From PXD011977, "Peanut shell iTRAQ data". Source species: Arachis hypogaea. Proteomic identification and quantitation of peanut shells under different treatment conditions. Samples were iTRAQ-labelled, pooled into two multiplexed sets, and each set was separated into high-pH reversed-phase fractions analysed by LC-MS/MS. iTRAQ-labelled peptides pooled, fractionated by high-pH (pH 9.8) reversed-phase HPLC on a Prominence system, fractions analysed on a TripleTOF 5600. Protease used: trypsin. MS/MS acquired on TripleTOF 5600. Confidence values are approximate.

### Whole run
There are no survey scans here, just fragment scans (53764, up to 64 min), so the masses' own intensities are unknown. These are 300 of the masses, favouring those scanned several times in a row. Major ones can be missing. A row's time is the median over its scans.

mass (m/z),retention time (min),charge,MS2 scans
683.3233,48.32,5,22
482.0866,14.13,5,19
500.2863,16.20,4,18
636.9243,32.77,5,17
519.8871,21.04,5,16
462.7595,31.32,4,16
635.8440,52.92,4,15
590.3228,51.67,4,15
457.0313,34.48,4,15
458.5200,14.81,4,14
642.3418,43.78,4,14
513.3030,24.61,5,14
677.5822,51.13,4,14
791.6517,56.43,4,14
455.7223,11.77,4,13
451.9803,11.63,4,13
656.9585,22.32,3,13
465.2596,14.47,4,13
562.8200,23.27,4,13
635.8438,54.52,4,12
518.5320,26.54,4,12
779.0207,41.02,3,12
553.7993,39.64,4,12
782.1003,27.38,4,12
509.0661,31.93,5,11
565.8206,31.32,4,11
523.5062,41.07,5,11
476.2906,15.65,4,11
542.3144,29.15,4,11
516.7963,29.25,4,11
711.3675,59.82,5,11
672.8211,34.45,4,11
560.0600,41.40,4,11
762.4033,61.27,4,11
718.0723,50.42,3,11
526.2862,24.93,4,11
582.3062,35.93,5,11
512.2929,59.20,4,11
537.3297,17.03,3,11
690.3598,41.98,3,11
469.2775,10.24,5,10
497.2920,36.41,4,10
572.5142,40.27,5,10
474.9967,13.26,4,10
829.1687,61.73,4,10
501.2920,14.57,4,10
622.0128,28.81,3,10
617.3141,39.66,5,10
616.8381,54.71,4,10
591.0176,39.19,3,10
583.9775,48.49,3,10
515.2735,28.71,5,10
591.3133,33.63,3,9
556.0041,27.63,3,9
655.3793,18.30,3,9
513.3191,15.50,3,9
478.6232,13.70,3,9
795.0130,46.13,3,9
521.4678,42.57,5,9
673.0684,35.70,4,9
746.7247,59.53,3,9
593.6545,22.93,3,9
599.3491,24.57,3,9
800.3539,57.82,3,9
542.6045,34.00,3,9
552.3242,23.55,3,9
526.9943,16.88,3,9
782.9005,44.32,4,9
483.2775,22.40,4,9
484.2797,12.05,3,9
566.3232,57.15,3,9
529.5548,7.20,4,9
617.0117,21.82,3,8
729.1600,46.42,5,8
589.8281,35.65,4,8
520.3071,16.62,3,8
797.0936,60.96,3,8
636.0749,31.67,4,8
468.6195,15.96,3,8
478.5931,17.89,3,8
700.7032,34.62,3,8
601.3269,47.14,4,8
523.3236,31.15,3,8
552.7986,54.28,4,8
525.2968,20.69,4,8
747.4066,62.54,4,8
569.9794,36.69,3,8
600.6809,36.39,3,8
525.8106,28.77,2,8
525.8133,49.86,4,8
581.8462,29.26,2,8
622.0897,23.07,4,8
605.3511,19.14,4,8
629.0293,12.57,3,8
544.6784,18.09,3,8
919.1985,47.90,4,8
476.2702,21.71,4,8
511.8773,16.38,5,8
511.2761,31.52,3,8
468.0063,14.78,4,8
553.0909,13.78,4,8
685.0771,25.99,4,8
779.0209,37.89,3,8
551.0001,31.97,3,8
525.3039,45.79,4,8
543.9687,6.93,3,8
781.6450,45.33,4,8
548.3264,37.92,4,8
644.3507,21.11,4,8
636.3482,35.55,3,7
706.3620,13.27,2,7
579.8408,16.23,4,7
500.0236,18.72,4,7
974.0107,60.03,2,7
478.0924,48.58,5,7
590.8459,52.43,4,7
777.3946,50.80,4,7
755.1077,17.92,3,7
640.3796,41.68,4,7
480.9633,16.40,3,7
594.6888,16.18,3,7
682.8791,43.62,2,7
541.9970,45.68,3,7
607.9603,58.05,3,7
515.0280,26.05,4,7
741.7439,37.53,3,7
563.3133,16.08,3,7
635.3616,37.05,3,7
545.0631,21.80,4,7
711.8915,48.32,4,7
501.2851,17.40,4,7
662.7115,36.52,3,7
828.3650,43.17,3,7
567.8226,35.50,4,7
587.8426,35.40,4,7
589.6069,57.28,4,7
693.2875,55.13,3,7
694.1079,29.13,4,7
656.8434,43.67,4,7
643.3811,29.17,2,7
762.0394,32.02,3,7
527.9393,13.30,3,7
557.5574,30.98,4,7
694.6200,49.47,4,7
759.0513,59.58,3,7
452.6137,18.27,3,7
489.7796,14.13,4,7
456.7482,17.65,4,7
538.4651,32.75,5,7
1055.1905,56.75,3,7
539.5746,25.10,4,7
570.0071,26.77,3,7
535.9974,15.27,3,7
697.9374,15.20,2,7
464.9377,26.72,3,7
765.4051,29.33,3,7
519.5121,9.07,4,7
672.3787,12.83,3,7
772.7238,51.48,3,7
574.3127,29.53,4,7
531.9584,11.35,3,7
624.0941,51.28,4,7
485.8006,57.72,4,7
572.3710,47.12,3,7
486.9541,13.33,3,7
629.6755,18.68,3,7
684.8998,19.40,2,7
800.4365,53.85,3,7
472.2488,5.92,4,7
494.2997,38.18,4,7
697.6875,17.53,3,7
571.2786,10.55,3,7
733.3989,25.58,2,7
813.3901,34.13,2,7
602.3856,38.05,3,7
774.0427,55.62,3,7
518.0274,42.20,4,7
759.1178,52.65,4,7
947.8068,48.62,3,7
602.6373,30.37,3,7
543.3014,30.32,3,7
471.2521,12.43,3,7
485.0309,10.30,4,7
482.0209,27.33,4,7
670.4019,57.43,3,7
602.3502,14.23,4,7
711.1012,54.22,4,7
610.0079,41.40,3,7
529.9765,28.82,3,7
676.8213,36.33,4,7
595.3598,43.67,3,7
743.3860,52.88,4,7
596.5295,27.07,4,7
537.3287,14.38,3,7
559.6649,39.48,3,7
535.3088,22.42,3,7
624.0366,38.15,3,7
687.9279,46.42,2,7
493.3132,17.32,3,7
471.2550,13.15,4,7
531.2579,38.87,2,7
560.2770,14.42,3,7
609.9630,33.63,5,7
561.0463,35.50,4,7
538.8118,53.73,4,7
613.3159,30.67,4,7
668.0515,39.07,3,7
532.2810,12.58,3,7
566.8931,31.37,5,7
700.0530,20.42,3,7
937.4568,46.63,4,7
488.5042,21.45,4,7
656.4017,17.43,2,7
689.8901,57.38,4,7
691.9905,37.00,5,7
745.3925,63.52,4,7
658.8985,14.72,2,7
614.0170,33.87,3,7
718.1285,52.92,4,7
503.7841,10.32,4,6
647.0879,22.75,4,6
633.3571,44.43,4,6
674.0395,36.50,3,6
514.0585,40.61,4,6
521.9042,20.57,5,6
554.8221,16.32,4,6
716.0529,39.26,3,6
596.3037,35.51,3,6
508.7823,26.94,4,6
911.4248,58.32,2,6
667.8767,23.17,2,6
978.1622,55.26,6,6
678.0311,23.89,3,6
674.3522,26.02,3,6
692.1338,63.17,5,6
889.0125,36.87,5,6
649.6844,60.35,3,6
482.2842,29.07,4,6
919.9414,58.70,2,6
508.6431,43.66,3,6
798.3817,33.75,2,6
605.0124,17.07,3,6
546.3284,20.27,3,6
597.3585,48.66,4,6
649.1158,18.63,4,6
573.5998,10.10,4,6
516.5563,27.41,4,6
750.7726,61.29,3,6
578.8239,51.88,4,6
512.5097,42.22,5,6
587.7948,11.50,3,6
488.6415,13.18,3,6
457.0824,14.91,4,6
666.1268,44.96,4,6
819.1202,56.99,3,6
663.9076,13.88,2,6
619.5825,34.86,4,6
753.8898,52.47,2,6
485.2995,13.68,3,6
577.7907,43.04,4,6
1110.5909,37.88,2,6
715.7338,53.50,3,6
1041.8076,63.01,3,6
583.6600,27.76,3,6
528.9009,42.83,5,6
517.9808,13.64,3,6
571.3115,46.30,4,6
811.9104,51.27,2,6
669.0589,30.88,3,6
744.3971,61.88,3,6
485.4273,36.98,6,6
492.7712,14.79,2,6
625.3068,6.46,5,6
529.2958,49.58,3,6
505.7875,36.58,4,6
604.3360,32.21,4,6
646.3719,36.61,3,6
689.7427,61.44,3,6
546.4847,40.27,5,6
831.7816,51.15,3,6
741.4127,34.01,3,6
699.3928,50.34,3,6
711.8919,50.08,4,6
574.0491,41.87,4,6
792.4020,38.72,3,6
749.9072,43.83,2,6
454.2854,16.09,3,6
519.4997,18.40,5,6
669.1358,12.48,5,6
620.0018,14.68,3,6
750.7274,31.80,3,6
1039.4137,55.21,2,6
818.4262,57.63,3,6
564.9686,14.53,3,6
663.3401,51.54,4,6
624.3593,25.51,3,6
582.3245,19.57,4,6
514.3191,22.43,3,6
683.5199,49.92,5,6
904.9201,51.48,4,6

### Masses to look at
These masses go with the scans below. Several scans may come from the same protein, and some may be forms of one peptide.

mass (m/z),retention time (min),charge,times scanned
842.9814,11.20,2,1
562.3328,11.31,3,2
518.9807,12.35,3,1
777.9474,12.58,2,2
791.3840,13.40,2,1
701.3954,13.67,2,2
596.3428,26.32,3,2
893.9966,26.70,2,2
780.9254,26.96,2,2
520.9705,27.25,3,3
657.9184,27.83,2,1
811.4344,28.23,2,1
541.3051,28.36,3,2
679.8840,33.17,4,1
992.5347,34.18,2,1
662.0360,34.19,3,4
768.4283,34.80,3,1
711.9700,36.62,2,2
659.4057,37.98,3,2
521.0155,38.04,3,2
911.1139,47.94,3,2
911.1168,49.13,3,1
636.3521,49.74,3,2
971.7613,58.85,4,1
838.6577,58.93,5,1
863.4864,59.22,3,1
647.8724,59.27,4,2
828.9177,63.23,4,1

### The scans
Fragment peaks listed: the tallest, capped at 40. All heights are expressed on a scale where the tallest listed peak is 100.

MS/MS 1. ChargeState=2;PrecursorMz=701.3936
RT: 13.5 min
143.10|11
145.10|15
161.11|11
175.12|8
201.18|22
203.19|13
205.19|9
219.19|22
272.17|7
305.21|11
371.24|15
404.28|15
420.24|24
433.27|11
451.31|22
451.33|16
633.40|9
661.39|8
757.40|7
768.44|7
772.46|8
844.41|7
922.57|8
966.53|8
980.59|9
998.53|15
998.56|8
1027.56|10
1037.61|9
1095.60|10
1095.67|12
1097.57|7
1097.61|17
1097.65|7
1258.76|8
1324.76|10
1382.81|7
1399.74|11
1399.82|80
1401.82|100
Assignments: 175.12 (y1+ +R) | 272.17 (y2+ +P) | 371.24 (y3+ +V) | 757.40 (y7+) | 998.53 (y10+ +GLA) | 404.28 (b1+ +(itraq8)-V) | 305.21 (intact tag)
Likeliest peptide: (itraq8)-VGLASPSDVPR
Est. probability: 90%
Source protein: B box-type domain-containing protein (Ahy_B05g079240, A0A444Z9B0)

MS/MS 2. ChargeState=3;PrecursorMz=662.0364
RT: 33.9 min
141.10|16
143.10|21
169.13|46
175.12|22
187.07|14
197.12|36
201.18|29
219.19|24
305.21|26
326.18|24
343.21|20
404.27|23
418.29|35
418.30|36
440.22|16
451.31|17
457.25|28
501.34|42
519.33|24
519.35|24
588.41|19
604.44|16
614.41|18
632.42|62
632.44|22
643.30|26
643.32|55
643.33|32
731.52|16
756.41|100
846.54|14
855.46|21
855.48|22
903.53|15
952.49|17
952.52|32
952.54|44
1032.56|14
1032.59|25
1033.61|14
Assignments: 343.21 (y3+ +PAR) | 457.25 (y4+ +N) | 643.32 (y6+ +GE) | 756.41 (y7+ +L) | 855.46 (y8+ +V) | 952.52 (y9+ +P) | 418.30 (b1+ +(itraq8)-L) | 519.35 (b2+ +T) | 632.42 (b3+ +L) | 903.53 (b6+ +VDG) | 1032.59 (b7+ +E) | 326.18 (y3-NH3+) | 440.22 (y4-NH3+) | 501.34 (b2-H2O+) | 614.41 (b3-H2O+) | 604.44 (a3+)
Likeliest peptide: (itraq8)-LTLVDGEPVLGENPAR
Est. probability: 99%
Source protein: Nuclear cap-binding protein subunit 1 (Ahy_A06g029507, A0A445CTD5)

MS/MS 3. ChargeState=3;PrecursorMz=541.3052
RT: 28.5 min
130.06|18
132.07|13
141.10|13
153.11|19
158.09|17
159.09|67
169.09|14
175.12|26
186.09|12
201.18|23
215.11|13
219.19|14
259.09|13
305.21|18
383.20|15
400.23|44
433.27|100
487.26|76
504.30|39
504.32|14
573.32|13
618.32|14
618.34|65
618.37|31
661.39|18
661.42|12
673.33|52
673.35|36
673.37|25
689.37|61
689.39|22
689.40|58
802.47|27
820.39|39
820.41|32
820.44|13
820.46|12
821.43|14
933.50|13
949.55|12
Assignments: 175.12 (y1+ +R) | 400.23 (y4+ +PAG) | 487.26 (y5+ +S) | 673.33 (y6+ +W) | 820.41 (y7+ +F) | 933.50 (y8+ +L) | 433.27 (b1+ +(itraq8)-Q) | 504.30 (b2+ +A) | 618.34 (b3+ +N) | 689.39 (b4+ +A) | 802.47 (b5+ +L) | 949.55 (b6+ +F) | 158.09 (y1-NH3+) | 215.11 (y2-NH3+) | 383.20 (y4-NH3+) | 661.39 (a4+) | 186.09 (AN internal) | 159.09 (W immonium) | 305.21 (intact tag)
Likeliest peptide: (itraq8)-QANALFWSPAGR
Est. probability: 99%
Source protein: Eukaryotic translation initiation factor 3 subunit B (Ahy_B10g104643, A0A444X619)

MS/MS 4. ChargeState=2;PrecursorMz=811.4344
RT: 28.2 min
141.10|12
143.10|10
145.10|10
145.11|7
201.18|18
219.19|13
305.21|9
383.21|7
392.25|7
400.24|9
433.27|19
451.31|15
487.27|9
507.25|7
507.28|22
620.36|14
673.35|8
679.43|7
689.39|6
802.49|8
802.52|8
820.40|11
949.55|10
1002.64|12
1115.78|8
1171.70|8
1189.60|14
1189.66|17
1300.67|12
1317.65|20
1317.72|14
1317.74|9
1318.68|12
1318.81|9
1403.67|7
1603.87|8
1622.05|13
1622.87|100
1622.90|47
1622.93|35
The same neutral mass as scan 3, in a different charge state and at about the same time. The peaks in common include scan 3's b1+, b4+, b6+, y4+, y5+, y6+ and y7+.
Assignments: 400.24 (y4+) | 487.27 (y5+ +S) | 673.35 (y6+ +W) | 820.40 (y7+ +F) | 1189.60 (y11+) | 433.27 (b1+ +(itraq8)-Q) | 689.39 (b4+ +ANA) | 802.49 (b5+ +L) | 949.55 (b6+ +F) | 383.21 (y4-NH3+)
Likeliest peptide: (itraq8)-QANALFWSPAGR
Est. probability: 90%
Source protein: Eukaryotic translation initiation factor 3 subunit B (Ahy_B10g104643, A0A444X619)

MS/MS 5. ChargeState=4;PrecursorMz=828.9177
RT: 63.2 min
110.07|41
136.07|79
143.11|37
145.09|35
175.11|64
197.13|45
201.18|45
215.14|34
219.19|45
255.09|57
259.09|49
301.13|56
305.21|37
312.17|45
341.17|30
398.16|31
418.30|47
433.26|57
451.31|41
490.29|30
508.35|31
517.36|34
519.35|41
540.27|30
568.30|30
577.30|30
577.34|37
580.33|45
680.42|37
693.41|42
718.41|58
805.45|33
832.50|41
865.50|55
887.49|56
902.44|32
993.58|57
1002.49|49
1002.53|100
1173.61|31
Assignments: -
Likeliest peptide: no reliable match

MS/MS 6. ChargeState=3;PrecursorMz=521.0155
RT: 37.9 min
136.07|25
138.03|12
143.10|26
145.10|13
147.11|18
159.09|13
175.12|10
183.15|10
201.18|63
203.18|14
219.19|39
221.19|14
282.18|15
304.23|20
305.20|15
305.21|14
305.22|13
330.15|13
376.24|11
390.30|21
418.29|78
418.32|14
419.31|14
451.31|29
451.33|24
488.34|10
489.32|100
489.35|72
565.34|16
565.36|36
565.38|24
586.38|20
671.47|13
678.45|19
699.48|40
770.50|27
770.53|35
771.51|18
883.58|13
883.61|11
Assignments: 451.33 (y1+ +K(itraq8)) | 565.36 (y2+ +N) | 678.45 (y3+ +L) | 418.29 (b1+ +(itraq8)-L) | 586.38 (b3+ +AP) | 699.48 (b4+ +L) | 770.50 (b5+ +A) | 883.58 (b6+ +I) | 390.30 (a1+) | 671.47 (a4+) | 282.18 (APL internal) | 305.21 (intact tag)
Likeliest peptide: (itraq8)-LAPLAILNK(itraq8)
Est. probability: 99%
Source protein: Tripeptidyl-peptidase 2 (Ahy_A09g042494, A0A445BG52)

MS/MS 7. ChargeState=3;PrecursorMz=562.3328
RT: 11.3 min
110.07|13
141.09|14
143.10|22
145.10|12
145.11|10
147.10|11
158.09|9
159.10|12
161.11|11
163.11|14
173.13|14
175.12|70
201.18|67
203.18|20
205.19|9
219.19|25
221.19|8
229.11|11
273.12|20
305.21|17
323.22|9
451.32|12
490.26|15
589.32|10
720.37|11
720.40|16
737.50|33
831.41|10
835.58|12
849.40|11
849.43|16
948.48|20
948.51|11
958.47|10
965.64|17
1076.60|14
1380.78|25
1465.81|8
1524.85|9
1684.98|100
Assignments: 175.12 (y1+ +R) | 490.26 (y4+ +SID) | 589.32 (y5+ +V) | 720.37 (y6+ +M) | 849.40 (y7+ +E) | 948.48 (y8+ +V) | 737.50 (b1+ +(itraq8)-K(itraq8)) | 965.64 (b3+ +VE) | 158.09 (y1-NH3+) | 273.12 (y2-NH3+) | 831.41 (y7-H2O+) | 1684.98 (prec+)
Likeliest peptide: (itraq8)-K(itraq8)VEMVSIDR
Est. probability: 99%
Source protein: Anthocyanin 5-aromatic acyltransferase (Ahy_Scaffold8g108339, A0A444WMY2)

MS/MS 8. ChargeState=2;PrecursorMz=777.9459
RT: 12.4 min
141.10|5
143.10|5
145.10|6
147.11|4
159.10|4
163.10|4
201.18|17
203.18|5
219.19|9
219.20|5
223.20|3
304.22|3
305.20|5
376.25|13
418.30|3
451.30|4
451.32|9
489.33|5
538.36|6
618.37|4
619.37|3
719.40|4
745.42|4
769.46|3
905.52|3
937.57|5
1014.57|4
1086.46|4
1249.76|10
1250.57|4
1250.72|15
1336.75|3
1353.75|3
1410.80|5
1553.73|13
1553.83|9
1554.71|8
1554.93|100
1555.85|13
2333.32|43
Assignments: 451.32 (y1+ +K(itraq8)) | 538.36 (y2+ +S) | 937.57 (y6+) | 376.25 (b1+ +(itraq8)-A) | 489.33 (b2+ +L) | 618.37 (b3+ +E) | 769.46 (prec-NH3++) | 1554.93 (prec+)
Likeliest peptide: (itraq8)-ALEATNLSK(itraq8)
Est. probability: 90%
Source protein: RRM domain-containing protein (Ahy_A02g005185, A0A445E5Y0)

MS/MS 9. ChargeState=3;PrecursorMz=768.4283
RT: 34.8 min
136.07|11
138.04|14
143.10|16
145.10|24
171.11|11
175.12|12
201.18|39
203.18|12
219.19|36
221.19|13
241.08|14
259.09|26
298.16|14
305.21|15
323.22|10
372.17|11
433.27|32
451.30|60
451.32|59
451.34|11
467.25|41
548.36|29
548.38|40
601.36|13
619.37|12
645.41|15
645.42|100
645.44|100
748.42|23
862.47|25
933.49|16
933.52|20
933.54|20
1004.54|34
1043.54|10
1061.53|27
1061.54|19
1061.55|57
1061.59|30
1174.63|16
Assignments: 451.32 (y1+ +K(itraq8)) | 548.38 (y2+ +P) | 645.42 (y3+ +P) | 433.27 (b1+ +(itraq8)-Q) | 619.37 (b3+ +SV) | 748.42 (b4+ +E) | 862.47 (b5+ +N) | 933.49 (b6+ +A) | 1004.54 (b7+ +A) | 1061.55 (b8+ +G) | 1174.63 (b9+ +L) | 601.36 (b3-H2O+) | 1043.54 (b8-H2O+) | 171.11 (GL internal) | 241.08 (EE-H2O internal) | 259.09 (EE internal) | 305.21 (intact tag)
Likeliest peptide: (itraq8)-QSVENAAGLEELLPPK(itraq8)
Est. probability: 99%
Source protein: Nuclear cap-binding protein subunit 1 (Ahy_A06g029507, A0A445CTD5)

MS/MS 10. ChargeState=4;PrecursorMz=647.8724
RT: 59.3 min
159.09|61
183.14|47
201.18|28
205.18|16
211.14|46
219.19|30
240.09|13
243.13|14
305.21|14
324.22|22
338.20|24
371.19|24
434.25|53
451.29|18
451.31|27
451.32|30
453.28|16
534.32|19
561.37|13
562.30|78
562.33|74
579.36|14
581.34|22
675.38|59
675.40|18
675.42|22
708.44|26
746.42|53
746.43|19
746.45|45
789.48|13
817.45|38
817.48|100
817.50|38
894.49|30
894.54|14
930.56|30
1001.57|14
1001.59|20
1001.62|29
Assignments: 451.32 (y1+ +K(itraq8)) | 894.49 (y4+ +WEQ) | 434.25 (b1+ +(itraq8)-E) | 562.33 (b2+ +Q) | 675.40 (b3+ +L) | 746.43 (b4+ +A) | 817.48 (b5+ +A) | 930.56 (b6+ +I) | 1001.59 (b7+ +A) | 561.37 (y2-H2O+) | 534.32 (a2+) | 789.48 (a5+)
Likeliest peptide: (itraq8)-EQLAAIAPILEQLWEQK(itraq8)
Est. probability: 99%
Source protein: 65-kDa microtubule-associated protein (Ahy_B07g088720, A0A444YF82)

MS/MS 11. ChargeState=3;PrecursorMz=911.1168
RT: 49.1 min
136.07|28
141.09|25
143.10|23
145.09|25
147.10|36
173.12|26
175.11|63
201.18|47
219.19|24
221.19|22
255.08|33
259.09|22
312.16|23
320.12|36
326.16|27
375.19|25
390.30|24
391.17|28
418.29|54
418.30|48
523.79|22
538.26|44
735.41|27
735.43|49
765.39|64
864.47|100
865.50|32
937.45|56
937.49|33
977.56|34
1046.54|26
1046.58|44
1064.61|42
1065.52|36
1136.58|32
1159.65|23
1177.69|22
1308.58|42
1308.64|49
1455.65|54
Assignments: 375.19 (y3+ +AER) | 538.26 (y4+ +Y) | 765.39 (y6+ +QV) | 937.45 (y8+ +GN(deam)) | 1308.58 (y12+) | 1455.65 (y13+ +F) | 418.30 (b1+ +(itraq8)-I) | 735.41 (b4+ +TTD) | 864.47 (b5+ +E) | 977.56 (b6+ +I) | 1046.58 (b7-H2O+) | 1159.65 (b8-H2O+) | 390.30 (a1+) | 320.12 (FGD internal)
Likeliest peptide: (itraq8)-ITTDEISIVFGDAQGN(deam)QVYAER
Est. probability: 90%
Source protein: Embryo-specific protein (Ahy_A05g023889, A0A445D4T4)

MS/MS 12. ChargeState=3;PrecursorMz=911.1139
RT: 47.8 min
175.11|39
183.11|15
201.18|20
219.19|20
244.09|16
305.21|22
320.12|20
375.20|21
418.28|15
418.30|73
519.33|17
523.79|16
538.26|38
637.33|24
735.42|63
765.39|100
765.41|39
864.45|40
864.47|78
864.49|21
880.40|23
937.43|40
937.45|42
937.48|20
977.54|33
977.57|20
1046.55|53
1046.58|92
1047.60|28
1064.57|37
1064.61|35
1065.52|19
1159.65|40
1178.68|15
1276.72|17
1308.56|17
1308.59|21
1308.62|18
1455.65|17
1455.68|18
Same precursor as scan 11. The peaks in common include that scan's b5+, b6+, y3+, y4+, y6+, y8+, y12+ and y13+.
Assignments: 375.20 (y3+ +AER) | 538.26 (y4+ +Y) | 637.33 (y5+ +V) | 765.39 (y6+ +Q) | 880.40 (y7+ +N(deam)) | 937.43 (y8+ +G) | 1308.59 (y12+) | 1455.65 (y13+ +F) | 418.30 (b1+ +(itraq8)-I) | 519.33 (b2+ +T) | 735.42 (b4+ +TD) | 864.47 (b5+ +E) | 977.54 (b6+ +I) | 1064.57 (b7+ +S) | 1276.72 (b9+ +IV) | 1046.55 (b7-H2O+) | 1159.65 (b8-H2O+) | 244.09 (N(deam)Q internal) | 305.21 (intact tag)
Likeliest peptide: (itraq8)-ITTDEISIVFGDAQGN(deam)QVYAER
Est. probability: 95%
Source protein: Embryo-specific protein (Ahy_A05g023889, A0A445D4T4)

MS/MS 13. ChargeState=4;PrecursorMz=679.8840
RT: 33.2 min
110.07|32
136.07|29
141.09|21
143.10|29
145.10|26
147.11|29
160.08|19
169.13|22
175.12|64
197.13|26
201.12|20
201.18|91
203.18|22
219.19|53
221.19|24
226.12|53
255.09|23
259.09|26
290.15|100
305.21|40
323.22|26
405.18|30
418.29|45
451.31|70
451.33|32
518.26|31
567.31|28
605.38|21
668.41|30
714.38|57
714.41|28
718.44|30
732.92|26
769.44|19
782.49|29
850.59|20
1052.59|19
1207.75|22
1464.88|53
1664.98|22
Assignments: 175.12 (y1+ +R) | 290.15 (y2+ +D) | 405.18 (y3+ +N(deam)) | 518.26 (y4+ +L) | 714.38 (y6+ +PV) | 1052.59 (y9+ +PQI) | 418.29 (b1+ +(itraq8)-I) | 850.59 (b2+ +K(itraq8)) | 1207.75 (b5+ +LED) | 668.41 (b7++ +GA) | 1464.88 (b8+ +E) | 732.92 (b8++) | 1664.98 (b10+ +VT) | 305.21 (intact tag)
Likeliest peptide: (itraq8)-IK(itraq8)LEDGAEVTPQIPVLN(deam)DR
Est. probability: 99%
Source protein: Tripeptidyl-peptidase 2 (Ahy_A09g042494, A0A445BG52)

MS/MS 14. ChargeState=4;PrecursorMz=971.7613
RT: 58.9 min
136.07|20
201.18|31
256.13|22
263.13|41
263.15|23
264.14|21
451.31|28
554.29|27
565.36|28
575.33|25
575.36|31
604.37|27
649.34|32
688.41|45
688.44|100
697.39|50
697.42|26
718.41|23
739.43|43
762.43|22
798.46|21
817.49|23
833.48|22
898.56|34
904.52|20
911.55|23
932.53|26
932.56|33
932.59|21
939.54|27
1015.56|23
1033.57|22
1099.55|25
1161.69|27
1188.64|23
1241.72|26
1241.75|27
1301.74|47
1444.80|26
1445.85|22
Assignments: 697.39 (y7+) | 798.46 (y8+ +T) | 911.55 (y9+ +L) | 1161.69 (y11+ +HL) | 1444.80 (y14+ +PAD) | 575.36 (b3+ +(itraq8)-GNV) | 688.44 (b4+ +L) | 898.56 (b6+ +PI) | 1241.72 (b9+ +IDD) | 554.29 (PIIDD internal)
Likeliest peptide: (itraq8)-GNVLPIIDDIM(ox)AVDWVSPALPADHLLTPPGSAIR
Est. probability: 60%
Source protein: Stress-response A/B barrel domain-containing protein (Ahy_A01g001696, A0A445EPH2), if the peptide is right

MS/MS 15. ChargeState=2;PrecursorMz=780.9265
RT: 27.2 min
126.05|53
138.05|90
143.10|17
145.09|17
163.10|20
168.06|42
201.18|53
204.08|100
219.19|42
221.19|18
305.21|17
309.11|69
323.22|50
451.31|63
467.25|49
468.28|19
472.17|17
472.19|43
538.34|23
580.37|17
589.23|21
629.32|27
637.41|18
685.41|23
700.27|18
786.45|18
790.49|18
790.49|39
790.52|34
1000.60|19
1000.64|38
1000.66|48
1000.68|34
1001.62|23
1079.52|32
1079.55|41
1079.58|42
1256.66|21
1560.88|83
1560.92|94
Assignments: 451.31 (y1+ +K(itraq8)) | 637.41 (y2+ +W) | 468.28 (b1+ +(itraq8)-Y) | 305.21 (intact tag)
Likeliest peptide: (itraq8)-YIVEDWK(itraq8)
Est. probability: 55%
Source protein: UDP-glycosyltransferase (Ahy_A07g032511, A0A445C723), if the peptide is right

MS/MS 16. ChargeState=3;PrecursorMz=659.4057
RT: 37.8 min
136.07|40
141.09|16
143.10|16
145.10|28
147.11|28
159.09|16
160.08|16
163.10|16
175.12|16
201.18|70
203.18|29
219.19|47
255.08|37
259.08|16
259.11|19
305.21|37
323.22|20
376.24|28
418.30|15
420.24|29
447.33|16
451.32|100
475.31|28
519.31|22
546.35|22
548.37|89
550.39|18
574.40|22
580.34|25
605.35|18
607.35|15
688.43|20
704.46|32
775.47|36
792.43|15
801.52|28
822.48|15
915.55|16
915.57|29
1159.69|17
Assignments: 451.32 (y1+ +K(itraq8)) | 548.37 (y2+ +P) | 704.46 (y4+ +GV) | 475.31 (b2+ +(itraq8)-AV) | 574.40 (b3+ +V) | 688.43 (b4+ +N) | 801.52 (b5+ +I) | 915.55 (b7+ +GG) | 1159.69 (b9+ +PF) | 447.33 (a2+)
Likeliest peptide: (itraq8)-AVVNIGGPFLGVPK(itraq8)
Est. probability: 99%
Source protein: phospholipid:diacylglycerol acyltransferase (Ahy_B09g095821, A0A444XGI9)

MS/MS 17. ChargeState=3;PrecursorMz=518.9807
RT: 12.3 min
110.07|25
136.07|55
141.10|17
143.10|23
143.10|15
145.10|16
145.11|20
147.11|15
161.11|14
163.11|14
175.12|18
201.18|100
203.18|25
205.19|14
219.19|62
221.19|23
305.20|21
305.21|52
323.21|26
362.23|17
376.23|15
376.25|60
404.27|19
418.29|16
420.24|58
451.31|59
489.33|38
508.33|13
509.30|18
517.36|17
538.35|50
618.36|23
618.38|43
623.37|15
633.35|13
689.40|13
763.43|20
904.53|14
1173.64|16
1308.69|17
Same neutral mass as scan 8, at another charge and at about the same time. The peaks in common include scan 8's b1+, b2+, b3+, y1+ and y2+.
Assignments: 451.31 (y1+ +K(itraq8)) | 538.35 (y2+ +S) | 376.25 (b1+ +(itraq8)-A) | 489.33 (b2+ +L) | 618.38 (b3+ +E)
Likeliest peptide: (itraq8)-ALEATNLSK(itraq8)
Est. probability: 99%
Source protein: RRM domain-containing protein (Ahy_A02g005185, A0A445E5Y0)

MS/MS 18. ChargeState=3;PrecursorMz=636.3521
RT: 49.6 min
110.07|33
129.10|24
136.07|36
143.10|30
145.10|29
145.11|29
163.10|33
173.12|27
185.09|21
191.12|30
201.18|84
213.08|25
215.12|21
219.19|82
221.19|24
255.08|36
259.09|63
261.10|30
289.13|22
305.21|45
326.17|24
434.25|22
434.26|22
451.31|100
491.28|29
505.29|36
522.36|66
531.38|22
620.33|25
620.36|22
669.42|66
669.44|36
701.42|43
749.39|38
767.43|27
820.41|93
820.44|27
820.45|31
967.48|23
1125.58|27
Assignments: 451.31 (y1+ +K(itraq8)) | 522.36 (y2+ +A) | 669.42 (y3+ +F) | 620.33 (b3+ +(itraq8)-PSM) | 749.39 (b4+ +E) | 820.41 (b5+ +A) | 967.48 (b6+ +F) | 1125.58 (b8+ +AS) | 305.21 (intact tag)
Likeliest peptide: (itraq8)-PSMEAFASIFAK(itraq8)
Est. probability: 99%
Source protein: Anthocyanin 5-aromatic acyltransferase (Ahy_Scaffold8g108339, A0A444WMY2)

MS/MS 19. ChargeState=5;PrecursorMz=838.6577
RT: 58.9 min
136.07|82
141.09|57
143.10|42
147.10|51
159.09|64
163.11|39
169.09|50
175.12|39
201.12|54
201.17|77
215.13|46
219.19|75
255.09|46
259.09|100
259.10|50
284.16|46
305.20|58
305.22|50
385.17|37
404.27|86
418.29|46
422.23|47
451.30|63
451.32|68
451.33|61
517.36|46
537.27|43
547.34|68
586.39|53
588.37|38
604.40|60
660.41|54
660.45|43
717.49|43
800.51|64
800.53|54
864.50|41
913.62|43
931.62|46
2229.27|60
Assignments: 451.32 (y1+ +K(itraq8)) | 588.37 (y2+ +H) | 864.50 (y4+ +EF) | 517.36 (b2+ +(itraq8)-VI) | 604.40 (b3+ +S) | 717.49 (b4+ +L) | 931.62 (b6+ +TI) | 586.39 (b3-H2O+) | 800.51 (b5-H2O+) | 537.27 (PPAVGD internal)
Likeliest peptide: (itraq8)-VISLTIITDDSLSGQIPPAVGDLPYLQTLEFHK(itraq8)
Est. probability: 60%
Source protein: Leucine-rich repeat-containing N-terminal plant-type domain-containing protein (Ahy_B06g080174, A0A444YHE1), if the peptide is right

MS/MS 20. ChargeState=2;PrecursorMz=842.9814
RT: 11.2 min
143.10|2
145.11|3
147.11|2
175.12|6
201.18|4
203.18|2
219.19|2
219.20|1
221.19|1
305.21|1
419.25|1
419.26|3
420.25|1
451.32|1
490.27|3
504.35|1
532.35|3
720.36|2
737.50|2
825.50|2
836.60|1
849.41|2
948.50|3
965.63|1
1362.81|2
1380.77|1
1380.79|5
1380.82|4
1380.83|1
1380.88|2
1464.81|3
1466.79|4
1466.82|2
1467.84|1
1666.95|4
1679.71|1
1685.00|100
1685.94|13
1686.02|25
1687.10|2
Same neutral mass as scan 7, in a different charge state and at about the same time. Shared peaks include scan 7's b1+, b3+, y1+, y4+, y6+ and y7+.
Assignments: 175.12 (y1+ +R) | 490.27 (y4+ +SID) | 720.36 (y6+ +MV) | 849.41 (y7+ +E) | 737.50 (b1+ +(itraq8)-K(itraq8)) | 965.63 (b3+ +VE)
Likeliest peptide: (itraq8)-K(itraq8)VEMVSIDR
Est. probability: 90%
Source protein: Anthocyanin 5-aromatic acyltransferase (Ahy_Scaffold8g108339, A0A444WMY2)

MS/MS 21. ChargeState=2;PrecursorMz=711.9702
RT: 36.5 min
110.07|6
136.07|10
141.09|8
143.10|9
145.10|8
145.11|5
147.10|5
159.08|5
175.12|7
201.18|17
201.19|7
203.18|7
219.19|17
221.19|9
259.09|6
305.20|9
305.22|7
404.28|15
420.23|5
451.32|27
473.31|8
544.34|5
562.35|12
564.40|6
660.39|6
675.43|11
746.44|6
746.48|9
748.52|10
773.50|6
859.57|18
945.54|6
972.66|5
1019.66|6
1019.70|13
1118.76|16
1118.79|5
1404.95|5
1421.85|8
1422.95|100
Assignments: 451.32 (y1+ +K(itraq8)) | 564.40 (y2+ +L) | 748.52 (y4+ +AL) | 1019.66 (y7+ +SAL) | 404.28 (b1+ +(itraq8)-V) | 562.35 (b3+ +SA) | 675.43 (b4+ +L) | 746.48 (b5+ +A) | 859.57 (b6+ +L) | 473.31 (b2-H2O+) | 544.34 (b3-H2O+) | 1422.95 (prec+)
Likeliest peptide: (itraq8)-VSALALLK(itraq8)
Est. probability: 99%
Source protein: MPN domain-containing protein (Ahy_A08g040750, A0A445C072)

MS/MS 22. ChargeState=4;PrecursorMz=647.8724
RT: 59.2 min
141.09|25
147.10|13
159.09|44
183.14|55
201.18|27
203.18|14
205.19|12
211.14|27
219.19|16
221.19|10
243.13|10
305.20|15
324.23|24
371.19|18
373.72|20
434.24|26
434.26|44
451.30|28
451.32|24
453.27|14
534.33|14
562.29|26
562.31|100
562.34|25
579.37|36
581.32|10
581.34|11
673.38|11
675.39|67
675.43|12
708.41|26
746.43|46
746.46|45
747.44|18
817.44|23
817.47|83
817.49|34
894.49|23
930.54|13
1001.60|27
Same precursor as scan 10 and at about the same time. Recurring here: that scan's b1+, b3+, b4+, b5+, b6+, b7+, y1+ and y4+.
Assignments: 451.32 (y1+ +K(itraq8)) | 579.37 (y2+ +Q) | 708.41 (y3+ +E) | 894.49 (y4+ +W) | 434.26 (b1+ +(itraq8)-E) | 562.31 (b2+ +Q) | 675.39 (b3+ +L) | 746.43 (b4+ +A) | 817.47 (b5+ +A) | 930.54 (b6+ +I) | 1001.60 (b7+ +A) | 562.34 (y2-NH3+) | 534.33 (a2+) | 243.13 (LE internal) | 371.19 (LEQ internal) | 453.27 (PILE internal)
Likeliest peptide: (itraq8)-EQLAAIAPILEQLWEQK(itraq8)
Est. probability: 99%
Source protein: 65-kDa microtubule-associated protein (Ahy_B07g088720, A0A444YF82)

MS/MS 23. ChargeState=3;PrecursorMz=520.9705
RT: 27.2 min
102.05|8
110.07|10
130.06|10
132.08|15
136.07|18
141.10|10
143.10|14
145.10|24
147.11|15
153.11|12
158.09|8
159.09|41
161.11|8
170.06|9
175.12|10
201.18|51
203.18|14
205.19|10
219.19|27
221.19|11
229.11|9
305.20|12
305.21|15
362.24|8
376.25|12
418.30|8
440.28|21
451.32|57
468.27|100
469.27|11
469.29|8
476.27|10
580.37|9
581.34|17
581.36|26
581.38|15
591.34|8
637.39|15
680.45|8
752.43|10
Assignments: 451.32 (y1+ +K(itraq8)) | 637.39 (y2+ +W) | 752.43 (y3+ +D) | 468.27 (b1+ +(itraq8)-Y) | 581.36 (b2+ +I) | 440.28 (a1+) | 102.05 (E immonium) | 305.21 (intact tag)
Likeliest peptide: (itraq8)-YIVEDWK(itraq8)
Est. probability: 99%
Source protein: UDP-glycosyltransferase (Ahy_A07g032511, A0A445C723)

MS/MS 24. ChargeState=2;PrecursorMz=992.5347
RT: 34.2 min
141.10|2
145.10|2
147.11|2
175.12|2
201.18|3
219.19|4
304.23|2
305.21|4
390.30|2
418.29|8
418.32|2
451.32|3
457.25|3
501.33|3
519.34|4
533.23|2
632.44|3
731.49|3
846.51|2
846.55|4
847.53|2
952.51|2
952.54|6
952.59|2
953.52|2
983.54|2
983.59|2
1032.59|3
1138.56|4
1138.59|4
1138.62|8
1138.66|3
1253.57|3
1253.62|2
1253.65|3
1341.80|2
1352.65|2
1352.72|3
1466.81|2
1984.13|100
The same neutral mass as scan 2, at another charge and at about the same time. Shared peaks include that scan's b1+, b2+, b7+, y4+ and y9+.
Assignments: 175.12 (y1+ +R) | 457.25 (y4+ +NPA) | 952.51 (y9+) | 1138.59 (y11+ +GE) | 1253.62 (y12+ +D) | 1352.65 (y13+ +V) | 418.29 (b1+ +(itraq8)-L) | 519.34 (b2+ +T) | 731.49 (b4+ +LV) | 1032.59 (b7+ +DGE) | 1341.80 (b10+ +PVL) | 501.33 (b2-H2O+) | 390.30 (a1+) | 983.54 (prec-H2O++) | 305.21 (intact tag)
Likeliest peptide: (itraq8)-LTLVDGEPVLGENPAR
Est. probability: 99%
Source protein: Nuclear cap-binding protein subunit 1 (Ahy_A06g029507, A0A445CTD5)

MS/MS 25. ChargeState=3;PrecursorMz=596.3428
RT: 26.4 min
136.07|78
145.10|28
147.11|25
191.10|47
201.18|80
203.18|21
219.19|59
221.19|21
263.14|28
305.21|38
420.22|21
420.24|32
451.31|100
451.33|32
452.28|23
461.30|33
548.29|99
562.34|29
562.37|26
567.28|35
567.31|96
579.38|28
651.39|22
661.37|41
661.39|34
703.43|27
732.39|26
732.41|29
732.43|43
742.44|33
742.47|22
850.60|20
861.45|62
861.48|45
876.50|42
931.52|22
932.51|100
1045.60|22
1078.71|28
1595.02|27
Assignments: 451.31 (y1+ +K(itraq8)) | 579.38 (y2+ +Q) | 742.44 (y3+ +Y) | 420.24 (b1+ +(itraq8)-D) | 548.29 (b2+ +Q) | 661.39 (b3+ +L) | 732.41 (b4+ +A) | 861.45 (b5+ +E) | 932.51 (b6+ +A) | 562.34 (y2-NH3+) | 305.21 (intact tag)
Likeliest peptide: (itraq8)-DQLAEALYQK(itraq8)
Est. probability: 99%
Source protein: Tripeptidyl-peptidase 2 (Ahy_A09g042494, A0A445BG52)

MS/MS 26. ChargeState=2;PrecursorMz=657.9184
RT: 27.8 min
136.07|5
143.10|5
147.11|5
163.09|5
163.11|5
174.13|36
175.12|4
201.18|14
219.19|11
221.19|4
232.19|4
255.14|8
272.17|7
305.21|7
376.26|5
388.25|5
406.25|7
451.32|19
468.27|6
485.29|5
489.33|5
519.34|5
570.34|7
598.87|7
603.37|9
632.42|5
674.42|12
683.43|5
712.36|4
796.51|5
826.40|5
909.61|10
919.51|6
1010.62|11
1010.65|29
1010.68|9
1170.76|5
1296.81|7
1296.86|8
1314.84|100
Assignments: 175.12 (y1+ +R) | 272.17 (y2+ +P) | 570.34 (y5+ +QGI) | 683.43 (y6+ +I) | 796.51 (y7+ +L) | 406.25 (b1+ +(itraq8)-T) | 519.34 (b2+ +I) | 632.42 (b3+ +L) | 255.14 (y2-NH3+) | 1314.84 (prec+) | 305.21 (intact tag)
Likeliest peptide: (itraq8)-TILIQGIPR
Est. probability: 90%
Source protein: Uncharacterized protein (Ahy_B10g106080, A0A444X9S3)

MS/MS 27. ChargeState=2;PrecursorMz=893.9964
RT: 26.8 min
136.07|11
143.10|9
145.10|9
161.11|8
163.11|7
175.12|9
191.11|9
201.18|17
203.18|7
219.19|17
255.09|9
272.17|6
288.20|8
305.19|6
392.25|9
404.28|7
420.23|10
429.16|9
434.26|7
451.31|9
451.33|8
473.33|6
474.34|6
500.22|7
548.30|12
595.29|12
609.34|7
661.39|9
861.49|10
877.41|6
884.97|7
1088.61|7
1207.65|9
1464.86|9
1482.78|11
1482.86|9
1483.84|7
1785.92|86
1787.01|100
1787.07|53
The same neutral mass as scan 25, in a different charge state and at about the same time. The peaks in common include that scan's b1+, b2+, b3+ and y1+.
Assignments: 451.31 (y1+ +K(itraq8)) | 420.23 (b1+ +(itraq8)-D) | 548.30 (b2+ +Q) | 661.39 (b3+ +L) | 1787.01 (prec+) | 136.07 (Y immonium)
Likeliest peptide: (itraq8)-DQLAEALYQK(itraq8)
Est. probability: 90%
Source protein: Tripeptidyl-peptidase 2 (Ahy_A09g042494, A0A445BG52)

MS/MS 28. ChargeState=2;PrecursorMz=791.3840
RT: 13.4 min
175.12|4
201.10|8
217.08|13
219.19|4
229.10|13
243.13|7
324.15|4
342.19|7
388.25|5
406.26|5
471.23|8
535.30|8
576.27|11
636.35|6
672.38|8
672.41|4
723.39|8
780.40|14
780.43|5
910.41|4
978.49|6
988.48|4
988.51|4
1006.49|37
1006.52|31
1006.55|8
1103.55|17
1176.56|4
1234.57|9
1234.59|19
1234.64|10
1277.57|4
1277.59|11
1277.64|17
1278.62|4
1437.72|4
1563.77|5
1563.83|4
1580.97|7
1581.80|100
Assignments: 576.27 (y5+) | 406.26 (b1+ +(itraq8)-T) | 535.30 (b2+ +E) | 636.35 (b3+ +T) | 723.39 (b4+ +S) | 780.40 (b5+ +G) | 1006.49 (b7+ +PE) | 1103.55 (b8+ +P) | 1234.59 (b9+ +M) | 217.08 (y2-H2O+) | 988.48 (b7-H2O+) | 324.15 (PEP internal) | 342.19 (PMI internal) | 471.23 (EPMI internal)
Likeliest peptide: (itraq8)-TETSGPEPMIES
Est. probability: 99%
Source protein: MPN domain-containing protein (Ahy_A08g040750, A0A445C072)

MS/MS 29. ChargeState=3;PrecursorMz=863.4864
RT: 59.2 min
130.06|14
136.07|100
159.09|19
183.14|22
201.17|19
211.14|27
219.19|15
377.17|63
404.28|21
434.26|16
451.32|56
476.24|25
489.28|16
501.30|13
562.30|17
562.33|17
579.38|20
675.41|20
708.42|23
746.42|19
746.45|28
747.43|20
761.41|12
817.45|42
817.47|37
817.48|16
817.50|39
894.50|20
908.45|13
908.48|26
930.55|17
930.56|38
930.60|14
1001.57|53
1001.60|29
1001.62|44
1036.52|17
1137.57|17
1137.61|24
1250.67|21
Same neutral mass as scan 10, in a different charge state and at about the same time. Recurring here: scan 10's b1+, b3+, b4+, b5+, b6+, b7+, y1+ and y4+.
Assignments: 451.32 (y1+ +K(itraq8)) | 579.38 (y2+ +Q) | 708.42 (y3+ +E) | 894.50 (y4+ +W) | 434.26 (b1+ +(itraq8)-E) | 675.41 (b3+ +QL) | 746.42 (b4+ +A) | 817.47 (b5+ +A) | 930.55 (b6+ +I) | 1001.60 (b7+ +A)
Likeliest peptide: (itraq8)-EQLAAIAPILEQLWEQK(itraq8)
Est. probability: 99%
Source protein: 65-kDa microtubule-associated protein (Ahy_B07g088720, A0A444YF82)

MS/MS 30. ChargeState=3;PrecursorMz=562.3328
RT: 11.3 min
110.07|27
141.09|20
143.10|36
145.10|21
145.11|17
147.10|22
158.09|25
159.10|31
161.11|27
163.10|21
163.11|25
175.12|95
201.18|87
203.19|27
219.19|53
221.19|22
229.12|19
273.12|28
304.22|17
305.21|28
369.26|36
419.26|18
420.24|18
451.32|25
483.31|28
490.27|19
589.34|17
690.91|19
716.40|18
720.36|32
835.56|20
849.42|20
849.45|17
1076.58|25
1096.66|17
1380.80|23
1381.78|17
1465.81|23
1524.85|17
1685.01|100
Assignments: 175.12 (y1+ +R) | 720.36 (y6+) | 369.26 (b1++ +(itraq8)-K(itraq8)) | 483.31 (b3++ +VE) | 1096.66 (b4+ +M) | 158.09 (y1-NH3+) | 273.12 (y2-NH3+) | 305.21 (intact tag)
Likeliest peptide: (itraq8)-K(itraq8)VEMVSIDR
Est. probability: 99%
Source protein: Anthocyanin 5-aromatic acyltransferase (Ahy_Scaffold8g108339, A0A444WMY2)

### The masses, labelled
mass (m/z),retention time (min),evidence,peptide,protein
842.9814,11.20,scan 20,(itraq8)-K(itraq8)VEMVSIDR,Anthocyanin 5-aromatic acyltransferase (A0A444WMY2)
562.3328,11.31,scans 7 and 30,(itraq8)-K(itraq8)VEMVSIDR,Anthocyanin 5-aromatic acyltransferase (A0A444WMY2)
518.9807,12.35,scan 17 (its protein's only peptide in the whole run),(itraq8)-ALEATNLSK(itraq8),RRM domain-containing protein (A0A445E5Y0) (rests on one peptide)
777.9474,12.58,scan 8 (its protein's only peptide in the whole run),(itraq8)-ALEATNLSK(itraq8),RRM domain-containing protein (A0A445E5Y0) (rests on one peptide)
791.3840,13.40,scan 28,(itraq8)-TETSGPEPMIES,MPN domain-containing protein (A0A445C072)
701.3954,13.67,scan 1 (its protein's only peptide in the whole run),(itraq8)-VGLASPSDVPR,B box-type domain-containing protein (A0A444Z9B0) (rests on one peptide)
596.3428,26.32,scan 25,(itraq8)-DQLAEALYQK(itraq8),Tripeptidyl-peptidase 2 (A0A445BG52)
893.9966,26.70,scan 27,(itraq8)-DQLAEALYQK(itraq8),Tripeptidyl-peptidase 2 (A0A445BG52)
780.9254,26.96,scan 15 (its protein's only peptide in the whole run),(itraq8)-YIVEDWK(itraq8) (uncertain),"UDP-glycosyltransferase (A0A445C723), if the peptide is right (rests on one peptide)"
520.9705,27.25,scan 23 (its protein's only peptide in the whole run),(itraq8)-YIVEDWK(itraq8),UDP-glycosyltransferase (A0A445C723) (rests on one peptide)
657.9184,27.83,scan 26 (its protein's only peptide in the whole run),(itraq8)-TILIQGIPR,Uncharacterized protein (A0A444X9S3) (rests on one peptide)
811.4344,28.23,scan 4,(itraq8)-QANALFWSPAGR,Eukaryotic translation initiation factor 3 subunit B (A0A444X619)
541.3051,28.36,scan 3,(itraq8)-QANALFWSPAGR,Eukaryotic translation initiation factor 3 subunit B (A0A444X619)
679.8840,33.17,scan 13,(itraq8)-IK(itraq8)LEDGAEVTPQIPVLN(deam)DR,Tripeptidyl-peptidase 2 (A0A445BG52)
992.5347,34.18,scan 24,(itraq8)-LTLVDGEPVLGENPAR,Nuclear cap-binding protein subunit 1 (A0A445CTD5)
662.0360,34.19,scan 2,(itraq8)-LTLVDGEPVLGENPAR,Nuclear cap-binding protein subunit 1 (A0A445CTD5)
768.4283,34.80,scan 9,(itraq8)-QSVENAAGLEELLPPK(itraq8),Nuclear cap-binding protein subunit 1 (A0A445CTD5)
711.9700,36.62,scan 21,(itraq8)-VSALALLK(itraq8),MPN domain-containing protein (A0A445C072)
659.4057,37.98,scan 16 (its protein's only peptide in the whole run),(itraq8)-AVVNIGGPFLGVPK(itraq8),phospholipid:diacylglycerol acyltransferase (A0A444XGI9) (rests on one peptide)
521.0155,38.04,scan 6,(itraq8)-LAPLAILNK(itraq8),Tripeptidyl-peptidase 2 (A0A445BG52)
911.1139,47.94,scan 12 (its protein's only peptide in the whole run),(itraq8)-ITTDEISIVFGDAQGN(deam)QVYAER,Embryo-specific protein (A0A445D4T4) (rests on one peptide)
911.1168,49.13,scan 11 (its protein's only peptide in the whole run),(itraq8)-ITTDEISIVFGDAQGN(deam)QVYAER,Embryo-specific protein (A0A445D4T4) (rests on one peptide)
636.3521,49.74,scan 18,(itraq8)-PSMEAFASIFAK(itraq8),Anthocyanin 5-aromatic acyltransferase (A0A444WMY2)
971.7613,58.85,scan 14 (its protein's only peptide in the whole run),(itraq8)-GNVLPIIDDIM(ox)AVDWVSPALPADHLLTPPGSAIR (uncertain),"Stress-response A/B barrel domain-containing protein (A0A445EPH2), if the peptide is right (rests on one peptide)"
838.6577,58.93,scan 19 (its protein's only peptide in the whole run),(itraq8)-VISLTIITDDSLSGQIPPAVGDLPYLQTLEFHK(itraq8) (uncertain),"Leucine-rich repeat-containing N-terminal plant-type domain-containing protein (A0A444YHE1), if the peptide is right (rests on one peptide)"
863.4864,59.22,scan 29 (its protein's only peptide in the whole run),(itraq8)-EQLAAIAPILEQLWEQK(itraq8),65-kDa microtubule-associated protein (A0A444YF82) (rests on one peptide)
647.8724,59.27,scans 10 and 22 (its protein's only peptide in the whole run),(itraq8)-EQLAAIAPILEQLWEQK(itraq8),65-kDa microtubule-associated protein (A0A444YF82) (rests on one peptide)
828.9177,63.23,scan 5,not assigned,-

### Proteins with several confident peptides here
- Scans 2, 9 and 24: 2 peptides of Nuclear cap-binding protein subunit 1 (Ahy_A06g029507, A0A445CTD5). These scans cover residues 479-494 and 692-707 of its 877 residues.
- Scans 6, 13, 25 and 27: 3 peptides of Tripeptidyl-peptidase 2 (Ahy_A09g042494, A0A445BG52). These scans cover residues 908-916, 953-971 and 1262-1271 of its 1391 residues.
- Scans 7, 18, 20 and 30: 2 peptides of Anthocyanin 5-aromatic acyltransferase (Ahy_Scaffold8g108339, A0A444WMY2). These scans cover residues 409-417 and 441-452 of its 456 residues.
- Scans 21 and 28: 2 peptides of MPN domain-containing protein (Ahy_A08g040750, A0A445C072). These scans cover residues 70-77 and 362-373 of its 373 residues.